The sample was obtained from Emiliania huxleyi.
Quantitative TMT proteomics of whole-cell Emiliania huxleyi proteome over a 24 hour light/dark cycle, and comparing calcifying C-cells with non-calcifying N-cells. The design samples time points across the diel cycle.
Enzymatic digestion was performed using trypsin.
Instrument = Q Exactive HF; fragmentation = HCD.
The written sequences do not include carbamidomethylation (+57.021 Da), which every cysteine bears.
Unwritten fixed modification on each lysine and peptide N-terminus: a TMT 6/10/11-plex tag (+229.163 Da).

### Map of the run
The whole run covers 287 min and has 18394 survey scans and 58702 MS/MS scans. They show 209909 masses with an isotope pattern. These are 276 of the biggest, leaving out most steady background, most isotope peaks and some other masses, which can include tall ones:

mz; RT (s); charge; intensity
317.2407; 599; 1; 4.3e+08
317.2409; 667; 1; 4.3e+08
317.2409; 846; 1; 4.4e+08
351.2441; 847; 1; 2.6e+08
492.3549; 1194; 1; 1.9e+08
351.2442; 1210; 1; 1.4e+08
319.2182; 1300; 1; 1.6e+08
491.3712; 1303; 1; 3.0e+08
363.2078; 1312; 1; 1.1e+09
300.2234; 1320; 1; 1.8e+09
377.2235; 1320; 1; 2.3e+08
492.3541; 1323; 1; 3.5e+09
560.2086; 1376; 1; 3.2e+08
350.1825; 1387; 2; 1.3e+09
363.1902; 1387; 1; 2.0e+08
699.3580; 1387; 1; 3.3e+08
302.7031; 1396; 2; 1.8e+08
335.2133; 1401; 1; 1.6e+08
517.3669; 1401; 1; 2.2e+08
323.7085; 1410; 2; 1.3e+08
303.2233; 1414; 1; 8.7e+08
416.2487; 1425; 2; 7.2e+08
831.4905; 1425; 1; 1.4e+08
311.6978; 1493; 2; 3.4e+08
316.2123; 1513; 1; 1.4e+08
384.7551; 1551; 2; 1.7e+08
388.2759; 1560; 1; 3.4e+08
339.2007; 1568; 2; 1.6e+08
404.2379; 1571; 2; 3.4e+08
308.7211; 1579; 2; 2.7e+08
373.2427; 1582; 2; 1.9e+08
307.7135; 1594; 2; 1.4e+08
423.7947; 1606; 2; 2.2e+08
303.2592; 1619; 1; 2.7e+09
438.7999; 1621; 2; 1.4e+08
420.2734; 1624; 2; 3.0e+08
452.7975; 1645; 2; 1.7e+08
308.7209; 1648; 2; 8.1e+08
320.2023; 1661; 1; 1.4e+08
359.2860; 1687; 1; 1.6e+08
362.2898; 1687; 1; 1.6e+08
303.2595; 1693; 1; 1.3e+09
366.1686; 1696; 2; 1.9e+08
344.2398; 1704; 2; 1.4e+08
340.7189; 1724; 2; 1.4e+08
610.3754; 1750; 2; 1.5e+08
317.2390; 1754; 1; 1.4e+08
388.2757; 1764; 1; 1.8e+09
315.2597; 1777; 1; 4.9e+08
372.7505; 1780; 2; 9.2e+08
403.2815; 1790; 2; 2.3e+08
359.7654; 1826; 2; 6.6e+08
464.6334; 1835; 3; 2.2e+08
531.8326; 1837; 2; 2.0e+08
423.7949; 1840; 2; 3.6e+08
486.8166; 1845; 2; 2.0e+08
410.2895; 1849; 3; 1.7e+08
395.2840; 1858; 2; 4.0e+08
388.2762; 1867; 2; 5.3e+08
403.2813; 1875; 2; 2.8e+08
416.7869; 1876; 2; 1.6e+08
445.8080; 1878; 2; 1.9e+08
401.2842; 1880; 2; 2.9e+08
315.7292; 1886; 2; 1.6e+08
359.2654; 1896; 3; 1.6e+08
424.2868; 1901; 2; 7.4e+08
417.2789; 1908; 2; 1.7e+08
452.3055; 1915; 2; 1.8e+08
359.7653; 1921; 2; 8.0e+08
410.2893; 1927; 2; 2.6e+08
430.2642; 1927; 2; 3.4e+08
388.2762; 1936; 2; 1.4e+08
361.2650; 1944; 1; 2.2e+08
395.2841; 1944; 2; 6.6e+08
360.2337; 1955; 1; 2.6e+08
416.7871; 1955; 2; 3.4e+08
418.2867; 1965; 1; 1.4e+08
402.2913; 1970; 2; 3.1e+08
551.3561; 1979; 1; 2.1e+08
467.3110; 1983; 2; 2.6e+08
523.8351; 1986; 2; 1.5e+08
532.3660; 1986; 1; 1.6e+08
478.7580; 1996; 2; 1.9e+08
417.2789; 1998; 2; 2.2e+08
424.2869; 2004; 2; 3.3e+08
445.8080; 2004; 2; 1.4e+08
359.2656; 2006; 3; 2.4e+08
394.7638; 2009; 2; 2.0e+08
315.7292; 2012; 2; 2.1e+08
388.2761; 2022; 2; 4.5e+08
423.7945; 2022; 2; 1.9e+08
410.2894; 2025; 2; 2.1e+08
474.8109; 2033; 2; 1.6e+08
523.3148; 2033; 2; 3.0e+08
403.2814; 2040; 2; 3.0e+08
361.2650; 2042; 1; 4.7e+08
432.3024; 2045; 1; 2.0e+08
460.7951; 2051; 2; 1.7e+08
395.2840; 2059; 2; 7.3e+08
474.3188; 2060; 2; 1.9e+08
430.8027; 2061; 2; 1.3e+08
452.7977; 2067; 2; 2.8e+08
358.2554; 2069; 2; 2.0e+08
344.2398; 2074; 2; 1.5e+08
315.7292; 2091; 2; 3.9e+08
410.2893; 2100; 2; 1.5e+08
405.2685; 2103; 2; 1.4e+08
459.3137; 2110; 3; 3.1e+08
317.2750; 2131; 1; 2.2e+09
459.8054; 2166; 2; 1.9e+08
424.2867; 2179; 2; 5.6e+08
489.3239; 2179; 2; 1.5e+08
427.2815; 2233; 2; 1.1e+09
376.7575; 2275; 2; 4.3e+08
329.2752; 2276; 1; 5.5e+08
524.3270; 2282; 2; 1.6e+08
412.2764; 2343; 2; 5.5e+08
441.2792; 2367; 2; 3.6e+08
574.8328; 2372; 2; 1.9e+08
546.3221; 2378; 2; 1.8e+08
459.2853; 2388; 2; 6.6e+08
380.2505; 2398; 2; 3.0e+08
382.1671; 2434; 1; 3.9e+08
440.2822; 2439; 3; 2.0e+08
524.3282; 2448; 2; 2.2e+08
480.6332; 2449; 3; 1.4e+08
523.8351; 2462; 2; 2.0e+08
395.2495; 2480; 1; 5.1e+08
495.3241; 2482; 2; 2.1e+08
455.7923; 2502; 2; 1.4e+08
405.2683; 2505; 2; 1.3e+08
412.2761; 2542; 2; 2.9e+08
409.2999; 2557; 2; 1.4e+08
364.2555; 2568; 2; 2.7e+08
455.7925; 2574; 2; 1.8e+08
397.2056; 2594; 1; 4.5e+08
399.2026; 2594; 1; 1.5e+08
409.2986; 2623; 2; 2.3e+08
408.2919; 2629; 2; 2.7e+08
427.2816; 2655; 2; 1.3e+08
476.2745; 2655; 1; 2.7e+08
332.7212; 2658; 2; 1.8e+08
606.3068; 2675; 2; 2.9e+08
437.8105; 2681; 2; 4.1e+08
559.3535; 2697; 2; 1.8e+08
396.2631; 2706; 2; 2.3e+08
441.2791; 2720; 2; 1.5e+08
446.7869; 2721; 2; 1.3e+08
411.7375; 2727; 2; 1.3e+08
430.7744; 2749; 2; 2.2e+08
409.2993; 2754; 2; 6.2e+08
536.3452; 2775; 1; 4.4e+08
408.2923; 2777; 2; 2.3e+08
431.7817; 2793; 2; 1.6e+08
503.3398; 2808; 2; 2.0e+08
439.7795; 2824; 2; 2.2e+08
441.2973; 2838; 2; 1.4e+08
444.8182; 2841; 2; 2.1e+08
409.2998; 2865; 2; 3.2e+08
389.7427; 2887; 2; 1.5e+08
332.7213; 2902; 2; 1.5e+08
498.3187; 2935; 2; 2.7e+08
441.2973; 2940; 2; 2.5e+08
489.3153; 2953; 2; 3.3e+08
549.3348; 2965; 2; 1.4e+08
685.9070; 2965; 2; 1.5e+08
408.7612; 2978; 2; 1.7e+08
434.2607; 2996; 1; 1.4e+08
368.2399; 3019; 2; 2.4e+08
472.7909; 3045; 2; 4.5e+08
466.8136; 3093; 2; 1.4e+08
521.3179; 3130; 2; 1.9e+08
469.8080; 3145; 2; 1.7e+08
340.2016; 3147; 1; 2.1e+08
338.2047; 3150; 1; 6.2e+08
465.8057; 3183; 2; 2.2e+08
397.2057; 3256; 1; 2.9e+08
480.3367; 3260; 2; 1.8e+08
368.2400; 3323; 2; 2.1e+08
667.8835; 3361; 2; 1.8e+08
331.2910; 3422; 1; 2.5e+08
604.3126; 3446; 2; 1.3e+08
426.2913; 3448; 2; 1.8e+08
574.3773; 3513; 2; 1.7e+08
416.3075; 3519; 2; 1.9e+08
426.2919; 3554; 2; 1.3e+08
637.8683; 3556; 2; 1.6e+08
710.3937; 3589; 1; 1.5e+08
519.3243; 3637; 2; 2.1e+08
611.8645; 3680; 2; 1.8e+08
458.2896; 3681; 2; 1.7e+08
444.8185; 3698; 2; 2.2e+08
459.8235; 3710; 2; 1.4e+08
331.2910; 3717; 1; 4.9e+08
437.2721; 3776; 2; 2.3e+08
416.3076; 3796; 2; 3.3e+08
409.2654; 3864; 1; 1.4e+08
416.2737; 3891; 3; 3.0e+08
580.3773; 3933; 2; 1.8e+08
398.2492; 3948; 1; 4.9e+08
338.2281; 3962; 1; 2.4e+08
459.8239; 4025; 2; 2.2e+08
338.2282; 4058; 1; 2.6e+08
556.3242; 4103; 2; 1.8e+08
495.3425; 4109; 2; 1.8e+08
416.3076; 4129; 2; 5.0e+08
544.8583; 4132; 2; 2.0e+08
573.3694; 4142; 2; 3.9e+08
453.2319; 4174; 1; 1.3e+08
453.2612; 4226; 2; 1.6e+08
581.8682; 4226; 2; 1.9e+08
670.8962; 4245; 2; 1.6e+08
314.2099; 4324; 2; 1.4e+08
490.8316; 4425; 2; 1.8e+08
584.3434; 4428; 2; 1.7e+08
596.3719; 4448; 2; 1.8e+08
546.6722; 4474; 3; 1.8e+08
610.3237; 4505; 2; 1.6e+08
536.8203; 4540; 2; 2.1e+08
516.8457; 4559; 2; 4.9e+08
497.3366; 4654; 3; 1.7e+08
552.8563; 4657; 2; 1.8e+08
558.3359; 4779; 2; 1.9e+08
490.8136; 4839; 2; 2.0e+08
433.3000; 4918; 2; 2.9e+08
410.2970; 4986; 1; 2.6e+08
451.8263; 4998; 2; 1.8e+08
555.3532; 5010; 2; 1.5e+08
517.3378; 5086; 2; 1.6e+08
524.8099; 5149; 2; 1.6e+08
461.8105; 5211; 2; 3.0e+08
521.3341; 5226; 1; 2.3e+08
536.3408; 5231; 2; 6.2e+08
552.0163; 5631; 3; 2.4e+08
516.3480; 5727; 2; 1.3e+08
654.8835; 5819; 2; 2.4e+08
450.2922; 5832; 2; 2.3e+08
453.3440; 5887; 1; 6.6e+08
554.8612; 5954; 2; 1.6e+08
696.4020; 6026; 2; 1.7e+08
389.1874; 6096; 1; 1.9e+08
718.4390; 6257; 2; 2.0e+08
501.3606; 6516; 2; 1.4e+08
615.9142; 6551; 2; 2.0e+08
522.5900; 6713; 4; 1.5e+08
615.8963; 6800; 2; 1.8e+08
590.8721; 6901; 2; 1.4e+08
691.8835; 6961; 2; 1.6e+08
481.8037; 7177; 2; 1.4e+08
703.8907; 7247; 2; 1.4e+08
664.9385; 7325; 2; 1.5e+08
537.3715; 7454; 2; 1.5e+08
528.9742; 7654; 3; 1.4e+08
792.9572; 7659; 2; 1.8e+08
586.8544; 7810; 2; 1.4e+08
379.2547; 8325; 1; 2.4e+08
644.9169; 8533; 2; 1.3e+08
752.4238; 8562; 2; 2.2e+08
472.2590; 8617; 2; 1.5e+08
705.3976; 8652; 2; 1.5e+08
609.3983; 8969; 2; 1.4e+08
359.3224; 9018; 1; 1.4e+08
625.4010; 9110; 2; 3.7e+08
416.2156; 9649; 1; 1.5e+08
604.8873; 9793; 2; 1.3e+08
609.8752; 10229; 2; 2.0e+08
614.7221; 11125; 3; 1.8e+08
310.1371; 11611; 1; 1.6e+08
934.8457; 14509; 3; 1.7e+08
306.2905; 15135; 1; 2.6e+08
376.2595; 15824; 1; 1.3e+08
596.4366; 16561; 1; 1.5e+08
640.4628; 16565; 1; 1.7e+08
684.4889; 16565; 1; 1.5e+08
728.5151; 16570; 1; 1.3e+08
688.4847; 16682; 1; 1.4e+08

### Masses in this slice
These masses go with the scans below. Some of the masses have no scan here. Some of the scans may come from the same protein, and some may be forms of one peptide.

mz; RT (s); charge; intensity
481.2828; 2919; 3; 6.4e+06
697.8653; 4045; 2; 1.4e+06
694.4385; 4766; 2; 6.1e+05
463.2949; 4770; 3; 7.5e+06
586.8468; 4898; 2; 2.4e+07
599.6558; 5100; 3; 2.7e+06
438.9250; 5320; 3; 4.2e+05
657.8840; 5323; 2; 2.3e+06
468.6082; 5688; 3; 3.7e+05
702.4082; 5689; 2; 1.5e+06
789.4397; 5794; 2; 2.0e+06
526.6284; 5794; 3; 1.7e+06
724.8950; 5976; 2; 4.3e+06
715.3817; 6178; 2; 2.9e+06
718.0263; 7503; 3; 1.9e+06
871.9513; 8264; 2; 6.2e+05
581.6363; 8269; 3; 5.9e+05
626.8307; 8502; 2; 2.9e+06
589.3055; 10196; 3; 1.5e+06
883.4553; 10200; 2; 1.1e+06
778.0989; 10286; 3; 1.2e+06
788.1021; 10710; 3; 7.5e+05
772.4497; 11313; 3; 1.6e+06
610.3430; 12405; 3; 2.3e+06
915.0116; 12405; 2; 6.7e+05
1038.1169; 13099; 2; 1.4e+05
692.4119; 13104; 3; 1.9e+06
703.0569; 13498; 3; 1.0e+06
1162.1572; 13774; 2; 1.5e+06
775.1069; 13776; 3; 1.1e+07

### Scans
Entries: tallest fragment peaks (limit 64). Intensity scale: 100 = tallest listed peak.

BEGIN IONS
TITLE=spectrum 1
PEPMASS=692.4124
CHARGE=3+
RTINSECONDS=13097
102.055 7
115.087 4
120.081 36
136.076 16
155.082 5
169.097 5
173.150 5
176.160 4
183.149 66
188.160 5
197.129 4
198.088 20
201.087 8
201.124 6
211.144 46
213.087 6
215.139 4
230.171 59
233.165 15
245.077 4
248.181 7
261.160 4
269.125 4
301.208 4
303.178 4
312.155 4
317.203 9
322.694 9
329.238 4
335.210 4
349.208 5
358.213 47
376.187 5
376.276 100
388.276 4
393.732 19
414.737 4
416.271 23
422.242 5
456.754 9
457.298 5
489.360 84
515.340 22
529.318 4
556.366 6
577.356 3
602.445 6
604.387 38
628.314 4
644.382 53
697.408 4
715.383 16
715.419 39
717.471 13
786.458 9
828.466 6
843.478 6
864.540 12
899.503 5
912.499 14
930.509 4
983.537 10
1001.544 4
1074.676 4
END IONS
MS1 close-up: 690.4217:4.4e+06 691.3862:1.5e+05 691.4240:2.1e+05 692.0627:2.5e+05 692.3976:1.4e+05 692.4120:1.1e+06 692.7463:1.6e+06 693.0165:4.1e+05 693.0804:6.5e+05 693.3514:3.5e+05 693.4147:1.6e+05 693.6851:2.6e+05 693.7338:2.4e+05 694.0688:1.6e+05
Peak assignments:
376.276 y1 +K
489.360 y2 +L
604.387 y3 +D
717.471 y4 +L
864.540 y5 +F
1074.676 y7 +PL
317.203 b1 +S
416.271 b2 +V
515.340 b3 +V
644.382 b4 +E
715.419 b5 +A
786.458 b6 +A
843.478 b7 +G
930.509 b8 +S
1001.544 b9 +A
697.408 b5-H2O
912.499 b8-H2O
983.537 b9-H2O
388.276 a2
169.097 int(AP)
183.149 int(PL-CO)
201.087 int(EA)
211.144 int(PL)
233.165 int(LF-CO)
261.160 int(LF)
358.213 int(PLF)
376.187 int(FLD)
102.055 Imm-E
120.081 Imm-F
230.171 intact tag
Matches:
1. SVVEAAGSAPLFLDLK (99%)
Source protein: Orotidine 5'-phosphate decarboxylase (EMIHUDRAFT_317236, R1BBL9)

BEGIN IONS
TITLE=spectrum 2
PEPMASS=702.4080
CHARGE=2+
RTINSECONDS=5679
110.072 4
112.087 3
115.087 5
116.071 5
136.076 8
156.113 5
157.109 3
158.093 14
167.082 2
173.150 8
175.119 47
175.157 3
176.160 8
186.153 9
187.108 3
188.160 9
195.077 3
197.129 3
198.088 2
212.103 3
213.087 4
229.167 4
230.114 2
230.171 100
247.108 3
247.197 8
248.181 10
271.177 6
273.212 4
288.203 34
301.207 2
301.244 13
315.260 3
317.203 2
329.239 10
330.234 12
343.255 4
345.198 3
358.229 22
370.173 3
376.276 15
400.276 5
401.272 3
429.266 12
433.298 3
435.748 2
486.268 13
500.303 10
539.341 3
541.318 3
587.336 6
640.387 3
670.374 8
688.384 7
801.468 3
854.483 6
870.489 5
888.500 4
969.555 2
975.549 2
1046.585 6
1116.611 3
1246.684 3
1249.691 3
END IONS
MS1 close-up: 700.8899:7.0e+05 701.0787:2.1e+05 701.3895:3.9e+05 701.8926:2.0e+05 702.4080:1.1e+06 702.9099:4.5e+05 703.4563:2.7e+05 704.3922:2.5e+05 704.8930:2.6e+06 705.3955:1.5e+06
Peak assignments:
175.119 y1 +R
288.203 y2 +L
975.549 y9
1046.585 y10 +A
358.229 b1 +Q
429.266 b2 +A
500.303 b3 +A
587.336 b4 +S
688.384 b5 +T
801.468 b6 +L
888.500 b7 +S
1116.611 b9 +VE
157.109 y1-H2O
158.093 y1-NH3
271.177 y2-NH3
670.374 b5-H2O
870.489 b7-H2O
969.555 b8-H2O
330.234 a1
401.272 a2
212.103 int(AAS-H2O)
230.114 int(AAS)
112.087 Imm-R-NH3
230.171 intact tag
Matches:
1. QAASTLSVELR (99%)
Source protein: phenylalanine--tRNA ligase (EMIHUDRAFT_453508, R1CUU3)

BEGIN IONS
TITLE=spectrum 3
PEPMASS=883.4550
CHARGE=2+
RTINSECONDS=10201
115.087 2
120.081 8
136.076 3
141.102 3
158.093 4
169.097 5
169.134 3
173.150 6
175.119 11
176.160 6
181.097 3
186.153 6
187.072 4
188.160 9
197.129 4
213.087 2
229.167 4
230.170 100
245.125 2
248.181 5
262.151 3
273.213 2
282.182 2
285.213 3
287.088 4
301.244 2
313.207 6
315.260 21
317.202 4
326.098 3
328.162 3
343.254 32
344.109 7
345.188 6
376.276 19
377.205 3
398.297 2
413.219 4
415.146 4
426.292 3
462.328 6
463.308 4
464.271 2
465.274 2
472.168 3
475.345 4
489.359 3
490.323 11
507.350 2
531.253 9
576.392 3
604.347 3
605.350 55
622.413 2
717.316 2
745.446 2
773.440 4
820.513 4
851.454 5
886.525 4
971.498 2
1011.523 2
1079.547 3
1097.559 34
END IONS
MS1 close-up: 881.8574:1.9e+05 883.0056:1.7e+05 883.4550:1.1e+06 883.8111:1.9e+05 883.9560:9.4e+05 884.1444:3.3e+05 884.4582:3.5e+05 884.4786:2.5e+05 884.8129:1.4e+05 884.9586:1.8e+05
Peak assignments:
175.119 y1 +R
262.151 y2 +S
343.254 b1 +L
490.323 b2 +F
605.350 b3 +D
773.440 b5 +PA
886.525 b6 +L
158.093 y1-NH3
245.125 y2-NH3
345.188 y3-CH4SO
531.253 y5-CH4SO
717.316 y7-CH4SO
1097.559 y11-CH4SO
315.260 a1
462.328 a2
745.446 a5
851.454 precursor-CH4SO(2+)
282.182 int(PAL)
120.081 Imm-F
230.170 intact tag
Matches:
1. LFDPALVGEGEM[Oxidation]SR (99%)
Source protein: phenylalanine--tRNA ligase (EMIHUDRAFT_453508, R1CUU3)

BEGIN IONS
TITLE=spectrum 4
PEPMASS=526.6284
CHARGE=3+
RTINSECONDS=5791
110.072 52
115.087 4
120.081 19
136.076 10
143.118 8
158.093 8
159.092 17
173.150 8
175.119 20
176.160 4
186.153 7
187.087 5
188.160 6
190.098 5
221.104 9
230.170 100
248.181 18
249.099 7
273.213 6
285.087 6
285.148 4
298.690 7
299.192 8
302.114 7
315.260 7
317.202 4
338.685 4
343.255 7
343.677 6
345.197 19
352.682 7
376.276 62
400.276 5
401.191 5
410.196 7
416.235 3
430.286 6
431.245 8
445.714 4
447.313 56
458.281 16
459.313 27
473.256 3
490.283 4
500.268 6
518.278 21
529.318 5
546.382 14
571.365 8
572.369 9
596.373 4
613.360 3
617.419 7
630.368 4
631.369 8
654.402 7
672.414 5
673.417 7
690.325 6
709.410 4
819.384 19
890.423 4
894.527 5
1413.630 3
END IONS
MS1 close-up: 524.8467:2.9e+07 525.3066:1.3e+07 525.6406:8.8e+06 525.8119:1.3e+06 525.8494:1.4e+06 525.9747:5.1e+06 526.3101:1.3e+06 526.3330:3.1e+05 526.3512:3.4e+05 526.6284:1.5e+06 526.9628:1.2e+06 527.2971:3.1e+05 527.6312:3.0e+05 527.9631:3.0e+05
Peak assignments:
376.276 y1 +K
447.313 y2 +A
546.382 y3 +V
617.419 y4 +A
317.202 b1 +S
431.245 b3 +GG
518.278 b4 +S
819.384 b6 +WD
890.423 b7 +A
430.286 y2-NH3
500.268 b4-H2O
490.283 a4
159.092 Imm-W
230.170 intact tag
Matches:
1. SGGSWDAAAVAK (99%)
Source protein: Uncharacterized protein (EMIHUDRAFT_449516, R1FFP7)

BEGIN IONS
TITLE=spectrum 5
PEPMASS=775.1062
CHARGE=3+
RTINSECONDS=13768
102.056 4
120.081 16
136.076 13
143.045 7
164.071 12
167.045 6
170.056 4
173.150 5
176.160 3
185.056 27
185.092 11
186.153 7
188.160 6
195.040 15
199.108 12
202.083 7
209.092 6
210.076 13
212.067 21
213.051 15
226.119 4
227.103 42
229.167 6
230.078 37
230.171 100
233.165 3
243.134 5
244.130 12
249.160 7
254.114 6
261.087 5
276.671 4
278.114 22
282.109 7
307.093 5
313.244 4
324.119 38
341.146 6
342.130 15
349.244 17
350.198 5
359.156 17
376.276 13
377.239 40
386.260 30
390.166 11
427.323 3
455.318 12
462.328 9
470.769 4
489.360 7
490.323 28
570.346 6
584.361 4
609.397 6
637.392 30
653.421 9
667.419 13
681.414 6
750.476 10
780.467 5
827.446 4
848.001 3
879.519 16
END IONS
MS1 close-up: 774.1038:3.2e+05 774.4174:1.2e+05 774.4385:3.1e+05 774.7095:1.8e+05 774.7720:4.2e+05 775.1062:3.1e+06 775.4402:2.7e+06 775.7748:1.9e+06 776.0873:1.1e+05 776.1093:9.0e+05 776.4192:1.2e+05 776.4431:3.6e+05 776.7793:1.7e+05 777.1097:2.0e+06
Peak assignments:
376.276 y1 +K
489.360 y2 +L
570.346 b4
827.446 b6 +EQ
102.056 Imm-E
120.081 Imm-F
136.076 Imm-Y
230.171 intact tag
Matches:
1. APTAEQLEFVLGAYDLK (90%)
Source protein: RNA cytidine acetyltransferase (EMIHUDRAFT_314847, R1F5Y6)

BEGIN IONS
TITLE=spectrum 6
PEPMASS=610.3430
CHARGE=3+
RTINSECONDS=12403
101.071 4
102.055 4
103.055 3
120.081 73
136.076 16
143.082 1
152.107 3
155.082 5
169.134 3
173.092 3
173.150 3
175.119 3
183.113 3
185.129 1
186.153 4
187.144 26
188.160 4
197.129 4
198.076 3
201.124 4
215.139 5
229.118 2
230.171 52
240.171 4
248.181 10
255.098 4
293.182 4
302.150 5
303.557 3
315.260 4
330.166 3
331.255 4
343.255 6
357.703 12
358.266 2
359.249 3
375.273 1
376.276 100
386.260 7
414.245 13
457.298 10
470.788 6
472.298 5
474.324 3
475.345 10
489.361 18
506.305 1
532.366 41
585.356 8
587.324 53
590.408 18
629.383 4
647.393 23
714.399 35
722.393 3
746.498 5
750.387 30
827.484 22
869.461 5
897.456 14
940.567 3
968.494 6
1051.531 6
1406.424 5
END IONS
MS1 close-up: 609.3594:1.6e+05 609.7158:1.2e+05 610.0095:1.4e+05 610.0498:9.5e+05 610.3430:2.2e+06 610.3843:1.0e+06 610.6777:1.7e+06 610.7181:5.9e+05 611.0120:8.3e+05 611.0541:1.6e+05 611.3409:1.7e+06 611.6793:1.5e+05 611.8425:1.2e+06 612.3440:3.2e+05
Peak assignments:
376.276 y1 +K
475.345 y2 +V
532.366 y3 +G
647.393 y4 +D
343.255 b1 +I
472.298 b2 +E
587.324 b3 +D
750.387 b4 +Y
897.456 b5 +F
968.494 b6 +A
358.266 y1-H2O
359.249 y1-NH3
629.383 y4-H2O
1051.531 b7-H2O
315.260 a1
722.393 a4
869.461 a5
155.082 int(AT-H2O)
173.092 int(AT)
187.144 int(TI-CO)
197.129 int(TI-H2O)
201.124 int(ID-CO)
215.139 int(TI)
229.118 int(ID)
330.166 int(TID)
102.055 Imm-E
120.081 Imm-F
136.076 Imm-Y
230.171 intact tag
Matches:
1. IEDYFATIDGVK (99%)
Source protein: phenylalanine--tRNA ligase (EMIHUDRAFT_453508, R1CUU3)

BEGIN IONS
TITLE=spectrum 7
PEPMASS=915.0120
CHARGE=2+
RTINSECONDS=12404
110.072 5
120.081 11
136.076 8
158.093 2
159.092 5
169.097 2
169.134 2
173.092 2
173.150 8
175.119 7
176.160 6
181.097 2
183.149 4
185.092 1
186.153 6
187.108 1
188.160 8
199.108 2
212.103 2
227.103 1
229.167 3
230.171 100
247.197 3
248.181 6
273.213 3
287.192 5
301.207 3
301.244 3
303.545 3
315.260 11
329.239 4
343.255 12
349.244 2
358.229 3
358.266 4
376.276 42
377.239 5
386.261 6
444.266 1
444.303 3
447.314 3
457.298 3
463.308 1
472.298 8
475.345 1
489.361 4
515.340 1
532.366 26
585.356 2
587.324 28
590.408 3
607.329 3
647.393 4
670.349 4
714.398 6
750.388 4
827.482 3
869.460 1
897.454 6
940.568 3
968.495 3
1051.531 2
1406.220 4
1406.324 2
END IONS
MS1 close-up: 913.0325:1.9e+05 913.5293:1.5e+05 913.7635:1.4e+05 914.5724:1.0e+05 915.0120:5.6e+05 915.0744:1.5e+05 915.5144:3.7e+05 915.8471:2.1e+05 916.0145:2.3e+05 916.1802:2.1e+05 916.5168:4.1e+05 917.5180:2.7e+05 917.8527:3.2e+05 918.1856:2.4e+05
Same neutral mass as scan 6, at another charge and at about the same time. Recurring here: that scan's b3, b4, b5, b6, y1, y2, y3 and y4.
Peak assignments:
376.276 y1 +K
475.345 y2 +V
532.366 y3 +G
647.393 y4 +D
343.255 b1 +I
472.298 b2 +E
587.324 b3 +D
750.388 b4 +Y
897.454 b5 +F
968.495 b6 +A
358.266 y1-H2O
515.340 y3-NH3
1051.531 b7-H2O
315.260 a1
444.303 a2
869.460 a5
120.081 Imm-F
136.076 Imm-Y
230.171 intact tag
Matches:
1. IEDYFATIDGVK (99%)
Source protein: phenylalanine--tRNA ligase (EMIHUDRAFT_453508, R1CUU3)

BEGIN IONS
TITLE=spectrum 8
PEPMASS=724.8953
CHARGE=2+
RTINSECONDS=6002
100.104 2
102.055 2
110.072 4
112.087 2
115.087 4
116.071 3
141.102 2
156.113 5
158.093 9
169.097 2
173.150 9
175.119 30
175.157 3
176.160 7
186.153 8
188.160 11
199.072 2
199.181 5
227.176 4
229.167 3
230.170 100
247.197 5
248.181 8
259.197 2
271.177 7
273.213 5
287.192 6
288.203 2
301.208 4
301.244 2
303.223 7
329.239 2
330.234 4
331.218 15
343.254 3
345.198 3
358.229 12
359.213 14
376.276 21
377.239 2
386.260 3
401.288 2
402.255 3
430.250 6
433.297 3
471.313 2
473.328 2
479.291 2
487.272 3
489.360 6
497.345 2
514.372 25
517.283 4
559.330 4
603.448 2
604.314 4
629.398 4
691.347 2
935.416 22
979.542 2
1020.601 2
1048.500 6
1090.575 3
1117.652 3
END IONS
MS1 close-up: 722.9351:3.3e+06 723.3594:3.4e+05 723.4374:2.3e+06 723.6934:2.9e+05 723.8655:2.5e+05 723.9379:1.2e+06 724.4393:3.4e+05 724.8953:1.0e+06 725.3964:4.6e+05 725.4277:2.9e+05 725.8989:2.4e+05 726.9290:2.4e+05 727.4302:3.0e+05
Peak assignments:
175.119 y1 +R
288.203 y2 +L
401.288 y3 +L
514.372 y4 +L
629.398 y5 +D
1090.575 y10
359.213 b1 +E
430.250 b2 +A
517.283 b3 +S
604.314 b4 +S
691.347 b5 +S
935.416 b7 +ED
1048.500 b8 +L
158.093 y1-NH3
271.177 y2-NH3
497.345 y4-NH3
331.218 a1
402.255 a2
102.055 Imm-E
112.087 Imm-R-NH3
230.170 intact tag
Matches:
1. EASSSEDLLLR (99%)
Source protein: phenylalanine--tRNA ligase (EMIHUDRAFT_453508, R1CUU3)

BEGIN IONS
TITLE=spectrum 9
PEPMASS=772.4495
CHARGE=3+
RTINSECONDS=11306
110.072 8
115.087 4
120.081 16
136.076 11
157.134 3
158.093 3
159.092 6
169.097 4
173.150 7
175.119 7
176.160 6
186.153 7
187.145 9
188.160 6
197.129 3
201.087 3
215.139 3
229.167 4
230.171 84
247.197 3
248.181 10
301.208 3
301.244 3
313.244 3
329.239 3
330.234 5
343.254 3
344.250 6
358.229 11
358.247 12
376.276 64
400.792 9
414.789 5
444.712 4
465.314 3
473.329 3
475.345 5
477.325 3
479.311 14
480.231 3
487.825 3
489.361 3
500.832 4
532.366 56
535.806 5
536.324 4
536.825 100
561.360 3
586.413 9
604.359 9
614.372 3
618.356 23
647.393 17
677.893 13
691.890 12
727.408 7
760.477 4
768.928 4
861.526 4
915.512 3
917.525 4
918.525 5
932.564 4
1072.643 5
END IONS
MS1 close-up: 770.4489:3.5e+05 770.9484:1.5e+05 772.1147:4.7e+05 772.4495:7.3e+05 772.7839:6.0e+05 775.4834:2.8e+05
Peak assignments:
376.276 y1 +K
475.345 y2 +V
532.366 y3 +G
647.393 y4 +D
760.477 y5 +I
861.526 y6 +T
932.564 y7 +A
358.229 b1 +Q
358.247 b2(2+) +K
414.789 b3(2+) +I
479.311 b4(2+) +E
1072.643 b5 +D
536.825 b5(2+)
618.356 b6(2+) +Y
691.890 b7(2+) +F
727.408 b8(2+) +A
768.928 b9-H2O(2+)
330.234 a1
187.145 int(TI-CO)
197.129 int(TI-H2O)
215.139 int(TI)
120.081 Imm-F
136.076 Imm-Y
230.171 intact tag
Matches:
1. QKIEDYFATIDGVK selected as M+1 (99%)
Source protein: phenylalanine--tRNA ligase (EMIHUDRAFT_453508, R1CUU3)

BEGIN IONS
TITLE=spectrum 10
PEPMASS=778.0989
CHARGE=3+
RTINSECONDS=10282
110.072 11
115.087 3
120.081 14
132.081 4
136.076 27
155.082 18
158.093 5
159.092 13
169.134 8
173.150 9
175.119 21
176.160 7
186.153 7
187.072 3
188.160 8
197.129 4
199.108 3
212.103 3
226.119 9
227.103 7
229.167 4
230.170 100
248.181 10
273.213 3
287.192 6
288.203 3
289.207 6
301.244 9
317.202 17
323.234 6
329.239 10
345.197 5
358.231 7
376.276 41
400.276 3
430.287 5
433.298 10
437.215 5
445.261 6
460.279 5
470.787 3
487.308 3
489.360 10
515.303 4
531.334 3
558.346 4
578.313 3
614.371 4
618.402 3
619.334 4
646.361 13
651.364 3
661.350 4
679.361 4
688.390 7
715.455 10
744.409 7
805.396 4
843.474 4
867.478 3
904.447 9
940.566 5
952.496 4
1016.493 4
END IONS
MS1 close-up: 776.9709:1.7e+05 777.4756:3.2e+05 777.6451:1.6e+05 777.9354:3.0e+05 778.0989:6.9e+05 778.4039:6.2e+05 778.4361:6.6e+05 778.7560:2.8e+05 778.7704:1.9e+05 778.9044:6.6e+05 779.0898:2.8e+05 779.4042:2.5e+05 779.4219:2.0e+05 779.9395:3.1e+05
Peak assignments:
376.276 y1 +K
323.234 y3(2+) +LR
317.202 b1 +S
430.287 b2 +L
531.334 b3 +T
646.361 b4 +D
904.447 b6 +EE
289.207 a1
230.170 intact tag
Matches:
1. SLTDEEINGLQEELRK (80%)
Source protein: a variant or close relative of phenylalanine--tRNA ligase (EMIHUDRAFT_453508, R1CUU3), if the peptide is right
Likely also present: SQLGEVFEFDR [z=2] - y1 175.119, y3 437.215, b2 445.261, b3 558.346, b5 744.409, b6 843.474

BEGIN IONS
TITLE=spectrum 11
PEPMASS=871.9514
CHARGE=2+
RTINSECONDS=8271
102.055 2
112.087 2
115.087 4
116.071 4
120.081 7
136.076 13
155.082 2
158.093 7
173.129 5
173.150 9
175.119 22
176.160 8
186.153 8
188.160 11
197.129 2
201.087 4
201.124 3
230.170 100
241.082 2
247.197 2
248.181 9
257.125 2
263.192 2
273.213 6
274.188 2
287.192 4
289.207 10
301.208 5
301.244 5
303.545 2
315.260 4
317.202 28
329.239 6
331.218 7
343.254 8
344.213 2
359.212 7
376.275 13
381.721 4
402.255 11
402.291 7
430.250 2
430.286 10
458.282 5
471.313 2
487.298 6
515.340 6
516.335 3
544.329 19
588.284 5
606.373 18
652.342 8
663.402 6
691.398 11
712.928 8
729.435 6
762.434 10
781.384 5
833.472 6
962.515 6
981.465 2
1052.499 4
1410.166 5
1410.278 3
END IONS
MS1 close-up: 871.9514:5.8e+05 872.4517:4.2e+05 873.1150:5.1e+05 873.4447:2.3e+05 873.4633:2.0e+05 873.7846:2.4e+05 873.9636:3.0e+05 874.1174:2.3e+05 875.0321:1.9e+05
Peak assignments:
175.119 y1 +R
274.188 y2 +V
652.342 y5 +NYT
781.384 y6 +E
981.465 y8 +AE
1052.499 y9 +A
317.202 b1 +S
430.286 b2 +L
544.329 b3 +N
691.398 b4 +F
762.434 b5 +A
833.472 b6 +A
962.515 b7 +E
158.093 y1-NH3
289.207 a1
402.291 a2
516.335 a3
663.402 a4
102.055 Imm-E
112.087 Imm-R-NH3
120.081 Imm-F
136.076 Imm-Y
230.170 intact tag
Matches:
1. SLNFAAEENYTVR (99%)
Source protein: Uncharacterized protein (EMIHUDRAFT_112218, R1F162)

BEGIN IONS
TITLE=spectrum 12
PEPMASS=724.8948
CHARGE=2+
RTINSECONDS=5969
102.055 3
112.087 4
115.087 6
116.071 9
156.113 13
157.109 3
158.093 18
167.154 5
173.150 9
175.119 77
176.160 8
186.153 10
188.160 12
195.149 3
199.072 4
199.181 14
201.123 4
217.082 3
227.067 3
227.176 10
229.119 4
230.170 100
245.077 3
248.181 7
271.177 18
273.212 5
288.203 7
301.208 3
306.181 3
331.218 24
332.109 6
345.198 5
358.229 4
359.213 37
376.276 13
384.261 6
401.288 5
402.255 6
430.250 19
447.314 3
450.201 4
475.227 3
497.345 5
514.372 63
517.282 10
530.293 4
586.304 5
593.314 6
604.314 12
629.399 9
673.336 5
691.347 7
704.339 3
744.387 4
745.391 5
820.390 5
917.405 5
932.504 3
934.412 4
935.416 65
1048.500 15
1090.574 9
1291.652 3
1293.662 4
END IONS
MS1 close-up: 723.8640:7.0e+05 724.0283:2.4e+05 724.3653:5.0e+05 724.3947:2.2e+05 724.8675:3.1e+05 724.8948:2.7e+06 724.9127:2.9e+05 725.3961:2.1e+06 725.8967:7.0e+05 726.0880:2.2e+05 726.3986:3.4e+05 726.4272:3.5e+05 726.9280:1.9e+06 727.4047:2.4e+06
The same precursor as scan 8. Recurring here: scan 8's b7, b8, y1, y2, y3, y4, y5 and y10.
Peak assignments:
175.119 y1 +R
288.203 y2 +L
401.288 y3 +L
514.372 y4 +L
629.399 y5 +D
932.504 y8 +SSE
1090.574 y10 +AS
359.213 b1 +E
430.250 b2 +A
517.282 b3 +S
604.314 b4 +S
691.347 b5 +S
820.390 b6 +E
935.416 b7 +D
1048.500 b8 +L
157.109 y1-H2O
158.093 y1-NH3
271.177 y2-NH3
384.261 y3-NH3
497.345 y4-NH3
586.304 b4-H2O
673.336 b5-H2O
917.405 b7-H2O
331.218 a1
402.255 a2
199.072 int(SE-H2O)
199.181 int(LL-CO)
201.123 int(DL-CO)
217.082 int(SE)
227.067 int(ED-H2O)
227.176 int(LL)
229.119 int(DL)
245.077 int(ED)
332.109 int(SED)
102.055 Imm-E
112.087 Imm-R-NH3
230.170 intact tag
Matches:
1. EASSSEDLLLR (99%)
Source protein: phenylalanine--tRNA ligase (EMIHUDRAFT_453508, R1CUU3)

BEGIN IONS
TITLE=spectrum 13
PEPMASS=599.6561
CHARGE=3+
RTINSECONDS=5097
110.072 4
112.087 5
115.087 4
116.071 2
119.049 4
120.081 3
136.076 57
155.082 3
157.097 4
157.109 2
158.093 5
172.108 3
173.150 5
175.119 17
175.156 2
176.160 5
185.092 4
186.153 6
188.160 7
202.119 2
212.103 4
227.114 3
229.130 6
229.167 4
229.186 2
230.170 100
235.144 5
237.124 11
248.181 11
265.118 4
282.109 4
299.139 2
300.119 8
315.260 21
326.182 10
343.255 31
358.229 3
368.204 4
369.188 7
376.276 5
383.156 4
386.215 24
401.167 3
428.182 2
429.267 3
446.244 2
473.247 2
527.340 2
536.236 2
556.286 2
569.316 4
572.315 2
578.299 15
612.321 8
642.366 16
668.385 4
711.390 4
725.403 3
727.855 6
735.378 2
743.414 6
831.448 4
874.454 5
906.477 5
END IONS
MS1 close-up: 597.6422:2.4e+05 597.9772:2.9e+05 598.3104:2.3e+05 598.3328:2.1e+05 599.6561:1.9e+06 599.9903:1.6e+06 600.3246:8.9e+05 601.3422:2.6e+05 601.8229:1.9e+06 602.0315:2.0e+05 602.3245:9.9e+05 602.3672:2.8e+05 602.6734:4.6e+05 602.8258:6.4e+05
Peak assignments:
175.119 y1 +R
386.215 y4 +PGG
446.244 y8(2+)
578.299 y10(2+) +TY
727.855 y13(2+) +PSD
343.255 b1 +L
527.340 b3 +PS
642.366 b4 +D
743.414 b5 +T
906.477 b6 +Y
157.109 y1-H2O
158.093 y1-NH3
368.204 y4-H2O
369.188 y4-NH3
612.321 y6-NH3
711.390 y7-NH3
874.454 y8-NH3
725.403 b5-H2O
315.260 a1
155.082 int(PG)
157.097 int(PS-CO)
185.092 int(PS)
212.103 int(PGG)
237.124 int(TY-CO)
265.118 int(TY)
282.109 int(PSD-H2O)
300.119 int(PSD)
401.167 int(PSDT)
428.182 int(TYY)
112.087 Imm-R-NH3
136.076 Imm-Y
230.170 intact tag
Matches:
1. LPSDTYYVSRPGGR (99%)
Source protein: phenylalanine--tRNA ligase (EMIHUDRAFT_453508, R1CUU3)

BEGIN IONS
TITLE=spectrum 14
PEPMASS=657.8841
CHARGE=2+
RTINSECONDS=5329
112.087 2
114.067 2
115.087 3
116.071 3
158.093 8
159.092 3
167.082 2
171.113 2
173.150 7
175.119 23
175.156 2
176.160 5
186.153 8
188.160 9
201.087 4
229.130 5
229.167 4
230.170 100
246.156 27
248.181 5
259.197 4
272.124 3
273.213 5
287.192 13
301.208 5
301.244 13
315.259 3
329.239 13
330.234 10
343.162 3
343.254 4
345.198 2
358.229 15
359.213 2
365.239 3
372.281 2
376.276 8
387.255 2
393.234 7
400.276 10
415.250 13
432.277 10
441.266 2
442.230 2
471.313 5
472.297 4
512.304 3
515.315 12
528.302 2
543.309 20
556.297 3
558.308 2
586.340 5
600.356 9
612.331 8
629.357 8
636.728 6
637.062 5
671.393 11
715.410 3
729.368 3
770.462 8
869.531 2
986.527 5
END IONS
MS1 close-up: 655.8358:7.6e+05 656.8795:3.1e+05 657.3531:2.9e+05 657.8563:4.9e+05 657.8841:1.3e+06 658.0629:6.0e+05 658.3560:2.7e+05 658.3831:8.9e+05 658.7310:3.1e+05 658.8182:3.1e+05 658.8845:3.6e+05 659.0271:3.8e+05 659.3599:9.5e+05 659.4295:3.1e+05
Peak assignments:
175.119 y1 +R
246.156 y2 +A
715.410 y7
986.527 y10 +AAE
329.239 b1 +V
400.276 b2 +A
471.313 b3 +A
600.356 b4 +E
671.393 b5 +A
770.462 b6 +V
869.531 b7 +V
158.093 y1-NH3
229.130 y2-NH3
301.244 a1
372.281 a2
272.124 int(AAE)
343.162 int(AAEA)
112.087 Imm-R-NH3
230.170 intact tag
Matches:
1. VAAEAVVAEAR (99%)
Source protein: Orotidine 5'-phosphate decarboxylase (EMIHUDRAFT_317236, R1BBL9)

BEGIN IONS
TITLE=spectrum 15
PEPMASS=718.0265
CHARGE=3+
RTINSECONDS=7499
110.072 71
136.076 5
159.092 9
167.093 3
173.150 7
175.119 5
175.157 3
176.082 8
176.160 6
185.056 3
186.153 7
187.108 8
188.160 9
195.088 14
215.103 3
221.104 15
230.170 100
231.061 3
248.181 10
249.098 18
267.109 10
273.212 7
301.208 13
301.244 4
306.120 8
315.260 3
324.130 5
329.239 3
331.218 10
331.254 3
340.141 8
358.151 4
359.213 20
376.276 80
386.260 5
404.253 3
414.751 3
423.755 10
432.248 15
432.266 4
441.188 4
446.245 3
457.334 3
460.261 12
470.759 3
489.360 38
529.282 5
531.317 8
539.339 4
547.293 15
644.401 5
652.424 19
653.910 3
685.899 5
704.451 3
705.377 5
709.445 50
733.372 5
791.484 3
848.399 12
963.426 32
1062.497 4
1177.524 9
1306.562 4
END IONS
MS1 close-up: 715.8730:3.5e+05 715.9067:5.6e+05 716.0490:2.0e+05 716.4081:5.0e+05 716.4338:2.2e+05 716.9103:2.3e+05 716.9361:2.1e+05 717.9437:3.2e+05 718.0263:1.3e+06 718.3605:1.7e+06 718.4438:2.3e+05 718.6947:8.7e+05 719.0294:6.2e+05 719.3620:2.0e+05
Peak assignments:
376.276 y1 +K
489.360 y2 +I
652.424 y3 +Y
709.445 y4 +G
423.755 y5(2+) +H
359.213 b1 +E
460.261 b2 +T
547.293 b3 +S
733.372 b4 +W
848.399 b5 +D
963.426 b6 +D
1062.497 b7 +V
1177.524 b8 +D
1306.562 b9 +E
529.282 b3-H2O
331.218 a1
432.266 a2
705.377 a4
167.093 int(HG-CO)
187.108 int(DV-CO)
195.088 int(HG)
215.103 int(DV)
231.061 int(DD)
249.098 int(EH-H2O)
267.109 int(EH)
306.120 int(EHG-H2O)
324.130 int(EHG)
358.151 int(HGY)
110.072 Imm-H
136.076 Imm-Y
159.092 Imm-W
230.170 intact tag
Matches:
1. ETSWDDVDEHGYIK (99%)
Source protein: Uncharacterized protein (EMIHUDRAFT_449516, R1FFP7)

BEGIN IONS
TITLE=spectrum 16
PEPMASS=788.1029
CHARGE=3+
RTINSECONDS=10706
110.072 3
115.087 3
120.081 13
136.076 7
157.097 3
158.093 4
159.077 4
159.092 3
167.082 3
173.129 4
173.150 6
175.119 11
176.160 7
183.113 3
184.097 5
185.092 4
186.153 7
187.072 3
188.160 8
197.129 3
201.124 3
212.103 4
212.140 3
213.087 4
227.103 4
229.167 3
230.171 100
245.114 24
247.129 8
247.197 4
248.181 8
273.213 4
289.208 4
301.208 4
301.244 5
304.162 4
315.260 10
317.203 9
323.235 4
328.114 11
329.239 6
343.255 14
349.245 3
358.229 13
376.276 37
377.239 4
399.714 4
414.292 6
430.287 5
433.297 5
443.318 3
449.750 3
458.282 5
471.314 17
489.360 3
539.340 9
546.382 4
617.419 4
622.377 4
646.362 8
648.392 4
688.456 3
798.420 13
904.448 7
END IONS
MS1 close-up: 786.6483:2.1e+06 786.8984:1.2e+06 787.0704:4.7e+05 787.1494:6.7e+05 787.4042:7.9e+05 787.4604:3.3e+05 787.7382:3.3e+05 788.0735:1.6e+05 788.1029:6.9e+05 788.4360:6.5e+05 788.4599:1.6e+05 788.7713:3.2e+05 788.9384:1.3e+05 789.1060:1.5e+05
Peak assignments:
376.276 y1 +K
323.235 y3(2+) +LR
317.203 b1 +S
430.287 b2 +L
646.362 b4 +TD
904.448 b6 +EE
289.208 a1
230.171 intact tag
Matches:
1. SLTDEEINSLQEELRK (55%)
Source protein: phenylalanine--tRNA ligase (EMIHUDRAFT_453508, R1CUU3), if the peptide is right

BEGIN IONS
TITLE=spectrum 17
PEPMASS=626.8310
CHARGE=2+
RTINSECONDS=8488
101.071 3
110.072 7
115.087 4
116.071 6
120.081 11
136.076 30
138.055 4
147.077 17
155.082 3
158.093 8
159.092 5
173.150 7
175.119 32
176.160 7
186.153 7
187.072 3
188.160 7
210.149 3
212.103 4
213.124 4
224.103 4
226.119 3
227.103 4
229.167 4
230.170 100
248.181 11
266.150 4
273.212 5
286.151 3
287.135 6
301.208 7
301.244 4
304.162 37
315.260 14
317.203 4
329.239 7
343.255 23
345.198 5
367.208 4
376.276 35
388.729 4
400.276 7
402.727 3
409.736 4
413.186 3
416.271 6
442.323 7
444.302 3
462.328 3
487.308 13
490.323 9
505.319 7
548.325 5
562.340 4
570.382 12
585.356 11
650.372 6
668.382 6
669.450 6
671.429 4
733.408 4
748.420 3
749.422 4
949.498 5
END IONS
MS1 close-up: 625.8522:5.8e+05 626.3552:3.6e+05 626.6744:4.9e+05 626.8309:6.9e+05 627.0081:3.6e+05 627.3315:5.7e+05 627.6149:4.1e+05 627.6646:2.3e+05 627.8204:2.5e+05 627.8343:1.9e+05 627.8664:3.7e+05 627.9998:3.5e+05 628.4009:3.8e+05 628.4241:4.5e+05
Peak assignments:
175.119 y1 +R
304.162 y2 +E
343.255 b1 +L
490.323 b2 +F
949.498 b6
158.093 y1-NH3
286.151 y2-H2O
287.135 y2-NH3
315.260 a1
462.328 a2
120.081 Imm-F
159.092 Imm-W
230.170 intact tag
Matches:
1. LFWTGDER (45%)
Source protein: phenylalanine--tRNA ligase (EMIHUDRAFT_453508, R1CUU3), if the peptide is right

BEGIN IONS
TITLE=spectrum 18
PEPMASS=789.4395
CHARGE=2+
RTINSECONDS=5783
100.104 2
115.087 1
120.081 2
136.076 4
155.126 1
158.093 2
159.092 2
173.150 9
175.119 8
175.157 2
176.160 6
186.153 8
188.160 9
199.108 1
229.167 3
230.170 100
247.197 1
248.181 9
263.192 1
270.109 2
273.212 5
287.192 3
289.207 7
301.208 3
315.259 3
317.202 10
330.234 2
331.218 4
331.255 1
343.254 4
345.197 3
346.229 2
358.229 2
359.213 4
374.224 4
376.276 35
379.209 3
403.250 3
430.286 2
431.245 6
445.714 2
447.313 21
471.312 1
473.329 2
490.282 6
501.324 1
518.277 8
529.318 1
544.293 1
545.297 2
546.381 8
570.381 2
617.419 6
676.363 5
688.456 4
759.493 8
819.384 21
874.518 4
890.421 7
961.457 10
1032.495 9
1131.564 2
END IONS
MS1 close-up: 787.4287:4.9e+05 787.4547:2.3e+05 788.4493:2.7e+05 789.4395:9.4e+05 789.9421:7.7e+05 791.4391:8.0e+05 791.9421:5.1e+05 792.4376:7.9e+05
Same neutral mass as scan 4, at another charge and at about the same time. Shared peaks include scan 4's b3, b4, b6, b7, y1, y2, y3 and y4.
Peak assignments:
376.276 y1 +K
447.313 y2 +A
546.381 y3 +V
617.419 y4 +A
688.456 y5 +A
759.493 y6 +A
874.518 y7 +D
317.202 b1 +S
374.224 b2 +G
431.245 b3 +G
518.277 b4 +S
819.384 b6 +WD
890.421 b7 +A
961.457 b8 +A
1032.495 b9 +A
1131.564 b10 +V
430.286 y2-NH3
289.207 a1
346.229 a2
403.250 a3
490.282 a4
159.092 Imm-W
230.170 intact tag
Matches:
1. SGGSWDAAAVAK (99%)
Source protein: Uncharacterized protein (EMIHUDRAFT_449516, R1FFP7)

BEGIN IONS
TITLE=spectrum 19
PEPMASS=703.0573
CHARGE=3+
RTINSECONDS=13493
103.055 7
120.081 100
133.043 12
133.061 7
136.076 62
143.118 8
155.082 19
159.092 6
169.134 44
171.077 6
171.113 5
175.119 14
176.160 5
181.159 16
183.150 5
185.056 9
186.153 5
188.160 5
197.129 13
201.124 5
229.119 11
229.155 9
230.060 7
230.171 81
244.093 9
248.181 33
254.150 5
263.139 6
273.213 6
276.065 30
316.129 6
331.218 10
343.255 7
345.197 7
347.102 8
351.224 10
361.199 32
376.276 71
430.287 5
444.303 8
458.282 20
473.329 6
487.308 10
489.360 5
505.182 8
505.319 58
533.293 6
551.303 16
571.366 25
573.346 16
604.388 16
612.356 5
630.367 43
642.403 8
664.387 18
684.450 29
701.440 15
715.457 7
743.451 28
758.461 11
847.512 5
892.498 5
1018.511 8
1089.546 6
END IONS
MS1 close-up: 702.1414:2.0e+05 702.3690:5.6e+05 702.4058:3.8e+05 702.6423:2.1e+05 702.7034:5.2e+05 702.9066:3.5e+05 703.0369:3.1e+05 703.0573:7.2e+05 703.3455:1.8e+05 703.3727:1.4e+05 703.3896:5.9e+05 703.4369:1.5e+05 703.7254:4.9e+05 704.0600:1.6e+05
Peak assignments:
376.276 y1 +K
505.319 y2 +E
604.388 y3 +V
701.440 y4 +P
351.224 y4(2+)
758.461 y5 +G
331.218 b1 +T
444.303 b2 +L
573.346 b3 +E
630.367 b4 +G
743.451 b5 +L
1018.511 b7 +CD
1089.546 b8 +A
487.308 y2-H2O
612.356 b4-H2O
715.457 a5
254.150 int(GPV)
347.102 int(CDA)
120.081 Imm-F
133.043 Imm-C(cam)
230.171 intact tag
Matches:
1. TLEGLCDALFGPVEK (99%)
Source protein: phenylalanine--tRNA ligase (EMIHUDRAFT_453508, R1CUU3)

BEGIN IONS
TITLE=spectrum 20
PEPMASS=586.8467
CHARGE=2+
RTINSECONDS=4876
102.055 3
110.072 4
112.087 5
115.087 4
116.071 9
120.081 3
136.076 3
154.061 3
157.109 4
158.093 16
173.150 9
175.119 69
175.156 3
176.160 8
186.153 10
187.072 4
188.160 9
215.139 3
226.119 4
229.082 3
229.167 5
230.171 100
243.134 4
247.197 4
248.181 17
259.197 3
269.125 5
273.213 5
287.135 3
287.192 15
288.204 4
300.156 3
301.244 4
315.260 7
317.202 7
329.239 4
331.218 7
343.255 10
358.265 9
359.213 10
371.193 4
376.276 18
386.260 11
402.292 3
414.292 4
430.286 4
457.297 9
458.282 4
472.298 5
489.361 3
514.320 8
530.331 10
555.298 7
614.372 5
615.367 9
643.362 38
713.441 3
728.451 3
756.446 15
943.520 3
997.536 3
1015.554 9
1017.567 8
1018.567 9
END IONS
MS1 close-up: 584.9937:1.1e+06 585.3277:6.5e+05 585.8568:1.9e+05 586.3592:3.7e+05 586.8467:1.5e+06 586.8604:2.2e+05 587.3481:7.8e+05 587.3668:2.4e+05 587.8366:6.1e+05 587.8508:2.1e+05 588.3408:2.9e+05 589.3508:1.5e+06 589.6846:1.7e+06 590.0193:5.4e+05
Peak assignments:
175.119 y1 +R
530.331 y4 +LIE
287.192 b1 +G
386.260 b2 +V
457.297 b3 +A
514.320 b4 +G
643.362 b5 +E
756.446 b6 +L
157.109 y1-H2O
158.093 y1-NH3
287.135 y2-NH3
259.197 a1
358.265 a2
615.367 a5
728.451 a6
300.156 int(GEL)
371.193 int(AGEL)
102.055 Imm-E
112.087 Imm-R-NH3
230.171 intact tag
Matches:
1. GVAGELIER (99%)
Source protein: phenylalanine--tRNA ligase (EMIHUDRAFT_453508, R1CUU3)

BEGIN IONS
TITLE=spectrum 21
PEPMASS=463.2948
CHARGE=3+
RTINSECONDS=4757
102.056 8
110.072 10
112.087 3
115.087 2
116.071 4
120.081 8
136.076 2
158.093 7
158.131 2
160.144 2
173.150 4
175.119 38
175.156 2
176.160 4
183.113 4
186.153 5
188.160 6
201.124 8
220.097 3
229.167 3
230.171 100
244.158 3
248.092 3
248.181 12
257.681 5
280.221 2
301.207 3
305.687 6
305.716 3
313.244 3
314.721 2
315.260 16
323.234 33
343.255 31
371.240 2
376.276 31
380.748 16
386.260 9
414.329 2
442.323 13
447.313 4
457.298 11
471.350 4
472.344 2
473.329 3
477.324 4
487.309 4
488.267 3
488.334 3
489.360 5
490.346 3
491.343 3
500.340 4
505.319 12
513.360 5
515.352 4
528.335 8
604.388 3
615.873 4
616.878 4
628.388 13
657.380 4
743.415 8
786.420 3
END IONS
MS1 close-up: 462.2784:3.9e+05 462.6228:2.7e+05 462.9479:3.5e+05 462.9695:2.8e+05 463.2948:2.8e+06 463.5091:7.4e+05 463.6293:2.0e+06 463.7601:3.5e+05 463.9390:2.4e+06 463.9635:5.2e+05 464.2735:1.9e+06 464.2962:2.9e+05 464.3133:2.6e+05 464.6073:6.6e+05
Peak assignments:
175.119 y1 +R
323.234 y3(2+) +LK
380.748 y4(2+) +D
343.255 b1 +L
442.323 b2 +V
513.360 b3 +A
628.388 b4 +D
743.415 b5 +D
158.093 y1-NH3
515.352 y2-NH3
314.721 y3-NH3(2+)
315.260 a1
414.329 a2
112.087 Imm-R-NH3
230.171 intact tag
Matches:
1. LVADDLKR (99%)
Source protein: phenylalanine--tRNA ligase (EMIHUDRAFT_453508, R1CUU3)

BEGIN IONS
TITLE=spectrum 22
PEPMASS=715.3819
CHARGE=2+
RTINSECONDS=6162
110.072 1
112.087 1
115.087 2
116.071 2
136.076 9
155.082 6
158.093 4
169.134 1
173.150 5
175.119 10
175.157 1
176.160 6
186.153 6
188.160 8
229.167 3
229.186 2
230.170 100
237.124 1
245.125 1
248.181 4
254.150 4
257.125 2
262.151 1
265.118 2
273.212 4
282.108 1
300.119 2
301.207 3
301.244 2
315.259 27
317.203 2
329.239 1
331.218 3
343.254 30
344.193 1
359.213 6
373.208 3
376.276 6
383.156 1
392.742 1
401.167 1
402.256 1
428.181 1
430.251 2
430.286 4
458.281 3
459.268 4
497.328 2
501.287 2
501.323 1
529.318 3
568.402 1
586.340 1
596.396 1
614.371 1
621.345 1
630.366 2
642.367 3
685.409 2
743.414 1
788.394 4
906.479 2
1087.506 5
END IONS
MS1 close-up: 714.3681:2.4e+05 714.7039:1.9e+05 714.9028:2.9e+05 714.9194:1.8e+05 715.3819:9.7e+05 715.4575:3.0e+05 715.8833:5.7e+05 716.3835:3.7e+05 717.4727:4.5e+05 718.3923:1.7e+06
Compared with scan 13, this peptide measures about 367.20 Da lighter. The peaks in common include that scan's b1, b4, b5, b6 and y1.
Peak assignments:
175.119 y1 +R
262.151 y2 +S
788.394 y6
1087.506 y9 +PSD
343.254 b1 +L
642.367 b4 +PSD
743.414 b5 +T
906.479 b6 +Y
158.093 y1-NH3
245.125 y2-NH3
344.193 y3-NH3
315.259 a1
614.371 a4
282.108 int(PSD-H2O)
300.119 int(PSD)
401.167 int(PSDT)
428.181 int(TYY)
112.087 Imm-R-NH3
136.076 Imm-Y
230.170 intact tag
Matches:
1. LPSDTYYVSR (98%)
Source protein: phenylalanine--tRNA ligase (EMIHUDRAFT_453508, R1CUU3)

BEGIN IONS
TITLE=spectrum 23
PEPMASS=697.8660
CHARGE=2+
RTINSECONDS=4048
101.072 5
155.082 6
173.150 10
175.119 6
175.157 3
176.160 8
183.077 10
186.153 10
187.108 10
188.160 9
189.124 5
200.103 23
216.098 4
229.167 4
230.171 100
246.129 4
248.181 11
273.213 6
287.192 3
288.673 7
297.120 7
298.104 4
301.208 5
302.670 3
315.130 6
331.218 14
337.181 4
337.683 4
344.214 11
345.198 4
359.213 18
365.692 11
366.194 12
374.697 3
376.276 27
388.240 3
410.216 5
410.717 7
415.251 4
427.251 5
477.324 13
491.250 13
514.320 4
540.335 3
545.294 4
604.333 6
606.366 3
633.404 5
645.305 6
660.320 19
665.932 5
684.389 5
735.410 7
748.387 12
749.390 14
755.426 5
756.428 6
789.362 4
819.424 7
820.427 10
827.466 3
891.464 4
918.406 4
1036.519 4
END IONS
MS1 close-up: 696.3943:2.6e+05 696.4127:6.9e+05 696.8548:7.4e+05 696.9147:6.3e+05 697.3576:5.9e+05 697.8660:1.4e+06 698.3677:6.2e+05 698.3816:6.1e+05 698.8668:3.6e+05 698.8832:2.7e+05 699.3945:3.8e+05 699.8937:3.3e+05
Peak assignments:
376.276 y1 +K
477.324 y2 +T
606.366 y3 +E
735.410 y4 +E
1036.519 y6 +WD
359.213 b1 +E
545.294 b2 +W
660.320 b3 +D
789.362 b4 +E
918.406 b5 +E
331.218 a1
230.171 intact tag
Matches:
1. EWDEETK (99%)
Source protein: Uncharacterized protein (EMIHUDRAFT_112218, R1F162)

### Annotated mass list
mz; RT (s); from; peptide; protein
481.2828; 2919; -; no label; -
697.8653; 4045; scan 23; EWDEETK; Uncharacterized protein (R1F162)
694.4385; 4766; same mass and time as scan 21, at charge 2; LVADDLKR; phenylalanine--tRNA ligase (R1CUU3)
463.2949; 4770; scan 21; LVADDLKR; phenylalanine--tRNA ligase (R1CUU3)
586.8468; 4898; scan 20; GVAGELIER; phenylalanine--tRNA ligase (R1CUU3)
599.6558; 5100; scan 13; LPSDTYYVSRPGGR; phenylalanine--tRNA ligase (R1CUU3)
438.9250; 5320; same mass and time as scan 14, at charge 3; VAAEAVVAEAR; Orotidine 5'-phosphate decarboxylase (R1BBL9)
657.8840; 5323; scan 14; VAAEAVVAEAR; Orotidine 5'-phosphate decarboxylase (R1BBL9)
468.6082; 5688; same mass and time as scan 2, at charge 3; QAASTLSVELR; phenylalanine--tRNA ligase (R1CUU3)
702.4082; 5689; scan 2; QAASTLSVELR; phenylalanine--tRNA ligase (R1CUU3)
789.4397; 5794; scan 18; SGGSWDAAAVAK; Uncharacterized protein (R1FFP7)
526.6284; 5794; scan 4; SGGSWDAAAVAK; Uncharacterized protein (R1FFP7)
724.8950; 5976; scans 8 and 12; EASSSEDLLLR; phenylalanine--tRNA ligase (R1CUU3)
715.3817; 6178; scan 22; LPSDTYYVSR; phenylalanine--tRNA ligase (R1CUU3)
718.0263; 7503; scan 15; ETSWDDVDEHGYIK; Uncharacterized protein (R1FFP7)
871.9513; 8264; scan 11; SLNFAAEENYTVR; Uncharacterized protein (R1F162)
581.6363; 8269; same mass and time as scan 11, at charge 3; SLNFAAEENYTVR; Uncharacterized protein (R1F162)
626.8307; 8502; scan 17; LFWTGDER (only a guess); phenylalanine--tRNA ligase (R1CUU3), if the peptide is right
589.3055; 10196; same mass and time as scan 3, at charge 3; LFDPALVGEGEM[Oxidation]SR; phenylalanine--tRNA ligase (R1CUU3)
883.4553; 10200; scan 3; LFDPALVGEGEM[Oxidation]SR; phenylalanine--tRNA ligase (R1CUU3)
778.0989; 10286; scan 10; SLTDEEINGLQEELRK (uncertain); a variant or close relative of phenylalanine--tRNA ligase (R1CUU3), if the peptide is right
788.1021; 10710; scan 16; SLTDEEINSLQEELRK (uncertain); phenylalanine--tRNA ligase (R1CUU3), if the peptide is right
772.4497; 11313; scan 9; QKIEDYFATIDGVK selected as M+1; phenylalanine--tRNA ligase (R1CUU3)
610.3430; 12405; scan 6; IEDYFATIDGVK; phenylalanine--tRNA ligase (R1CUU3)
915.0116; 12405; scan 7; IEDYFATIDGVK; phenylalanine--tRNA ligase (R1CUU3)
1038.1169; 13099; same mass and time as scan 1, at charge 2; SVVEAAGSAPLFLDLK; Orotidine 5'-phosphate decarboxylase (R1BBL9)
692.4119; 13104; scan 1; SVVEAAGSAPLFLDLK; Orotidine 5'-phosphate decarboxylase (R1BBL9)
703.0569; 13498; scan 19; TLEGLCDALFGPVEK; phenylalanine--tRNA ligase (R1CUU3)
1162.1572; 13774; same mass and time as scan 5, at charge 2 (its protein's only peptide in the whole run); APTAEQLEFVLGAYDLK; RNA cytidine acetyltransferase (R1F5Y6) (rests on one peptide)
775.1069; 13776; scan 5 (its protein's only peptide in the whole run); APTAEQLEFVLGAYDLK; RNA cytidine acetyltransferase (R1F5Y6) (rests on one peptide)

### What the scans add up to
- Scans 1 and 14: 2 peptides of Orotidine 5'-phosphate decarboxylase (EMIHUDRAFT_317236, R1BBL9). These scans cover residues 48-63 and 236-246 of its 252 residues.
- Scans 2, 3, 6, 7, 8, 9, 12, 13, 19, 20, 21 and 22: 10 peptides of phenylalanine--tRNA ligase (EMIHUDRAFT_453508, R1CUU3). These scans cover residues 43-56, 86-110, 156-169, 180-202, 325-333 and 378-388 of its 388 residues. Scans 10, 16 and 17 may belong here too.
- Scans 4, 15 and 18: 2 peptides of Uncharacterized protein (EMIHUDRAFT_449516, R1FFP7). These scans cover residues 49-62 and 85-96 of its 109 residues.
- Scans 11 and 23: 2 peptides of Uncharacterized protein (EMIHUDRAFT_112218, R1F162). These scans cover residues 27-39 and 102-108 of its 246 residues.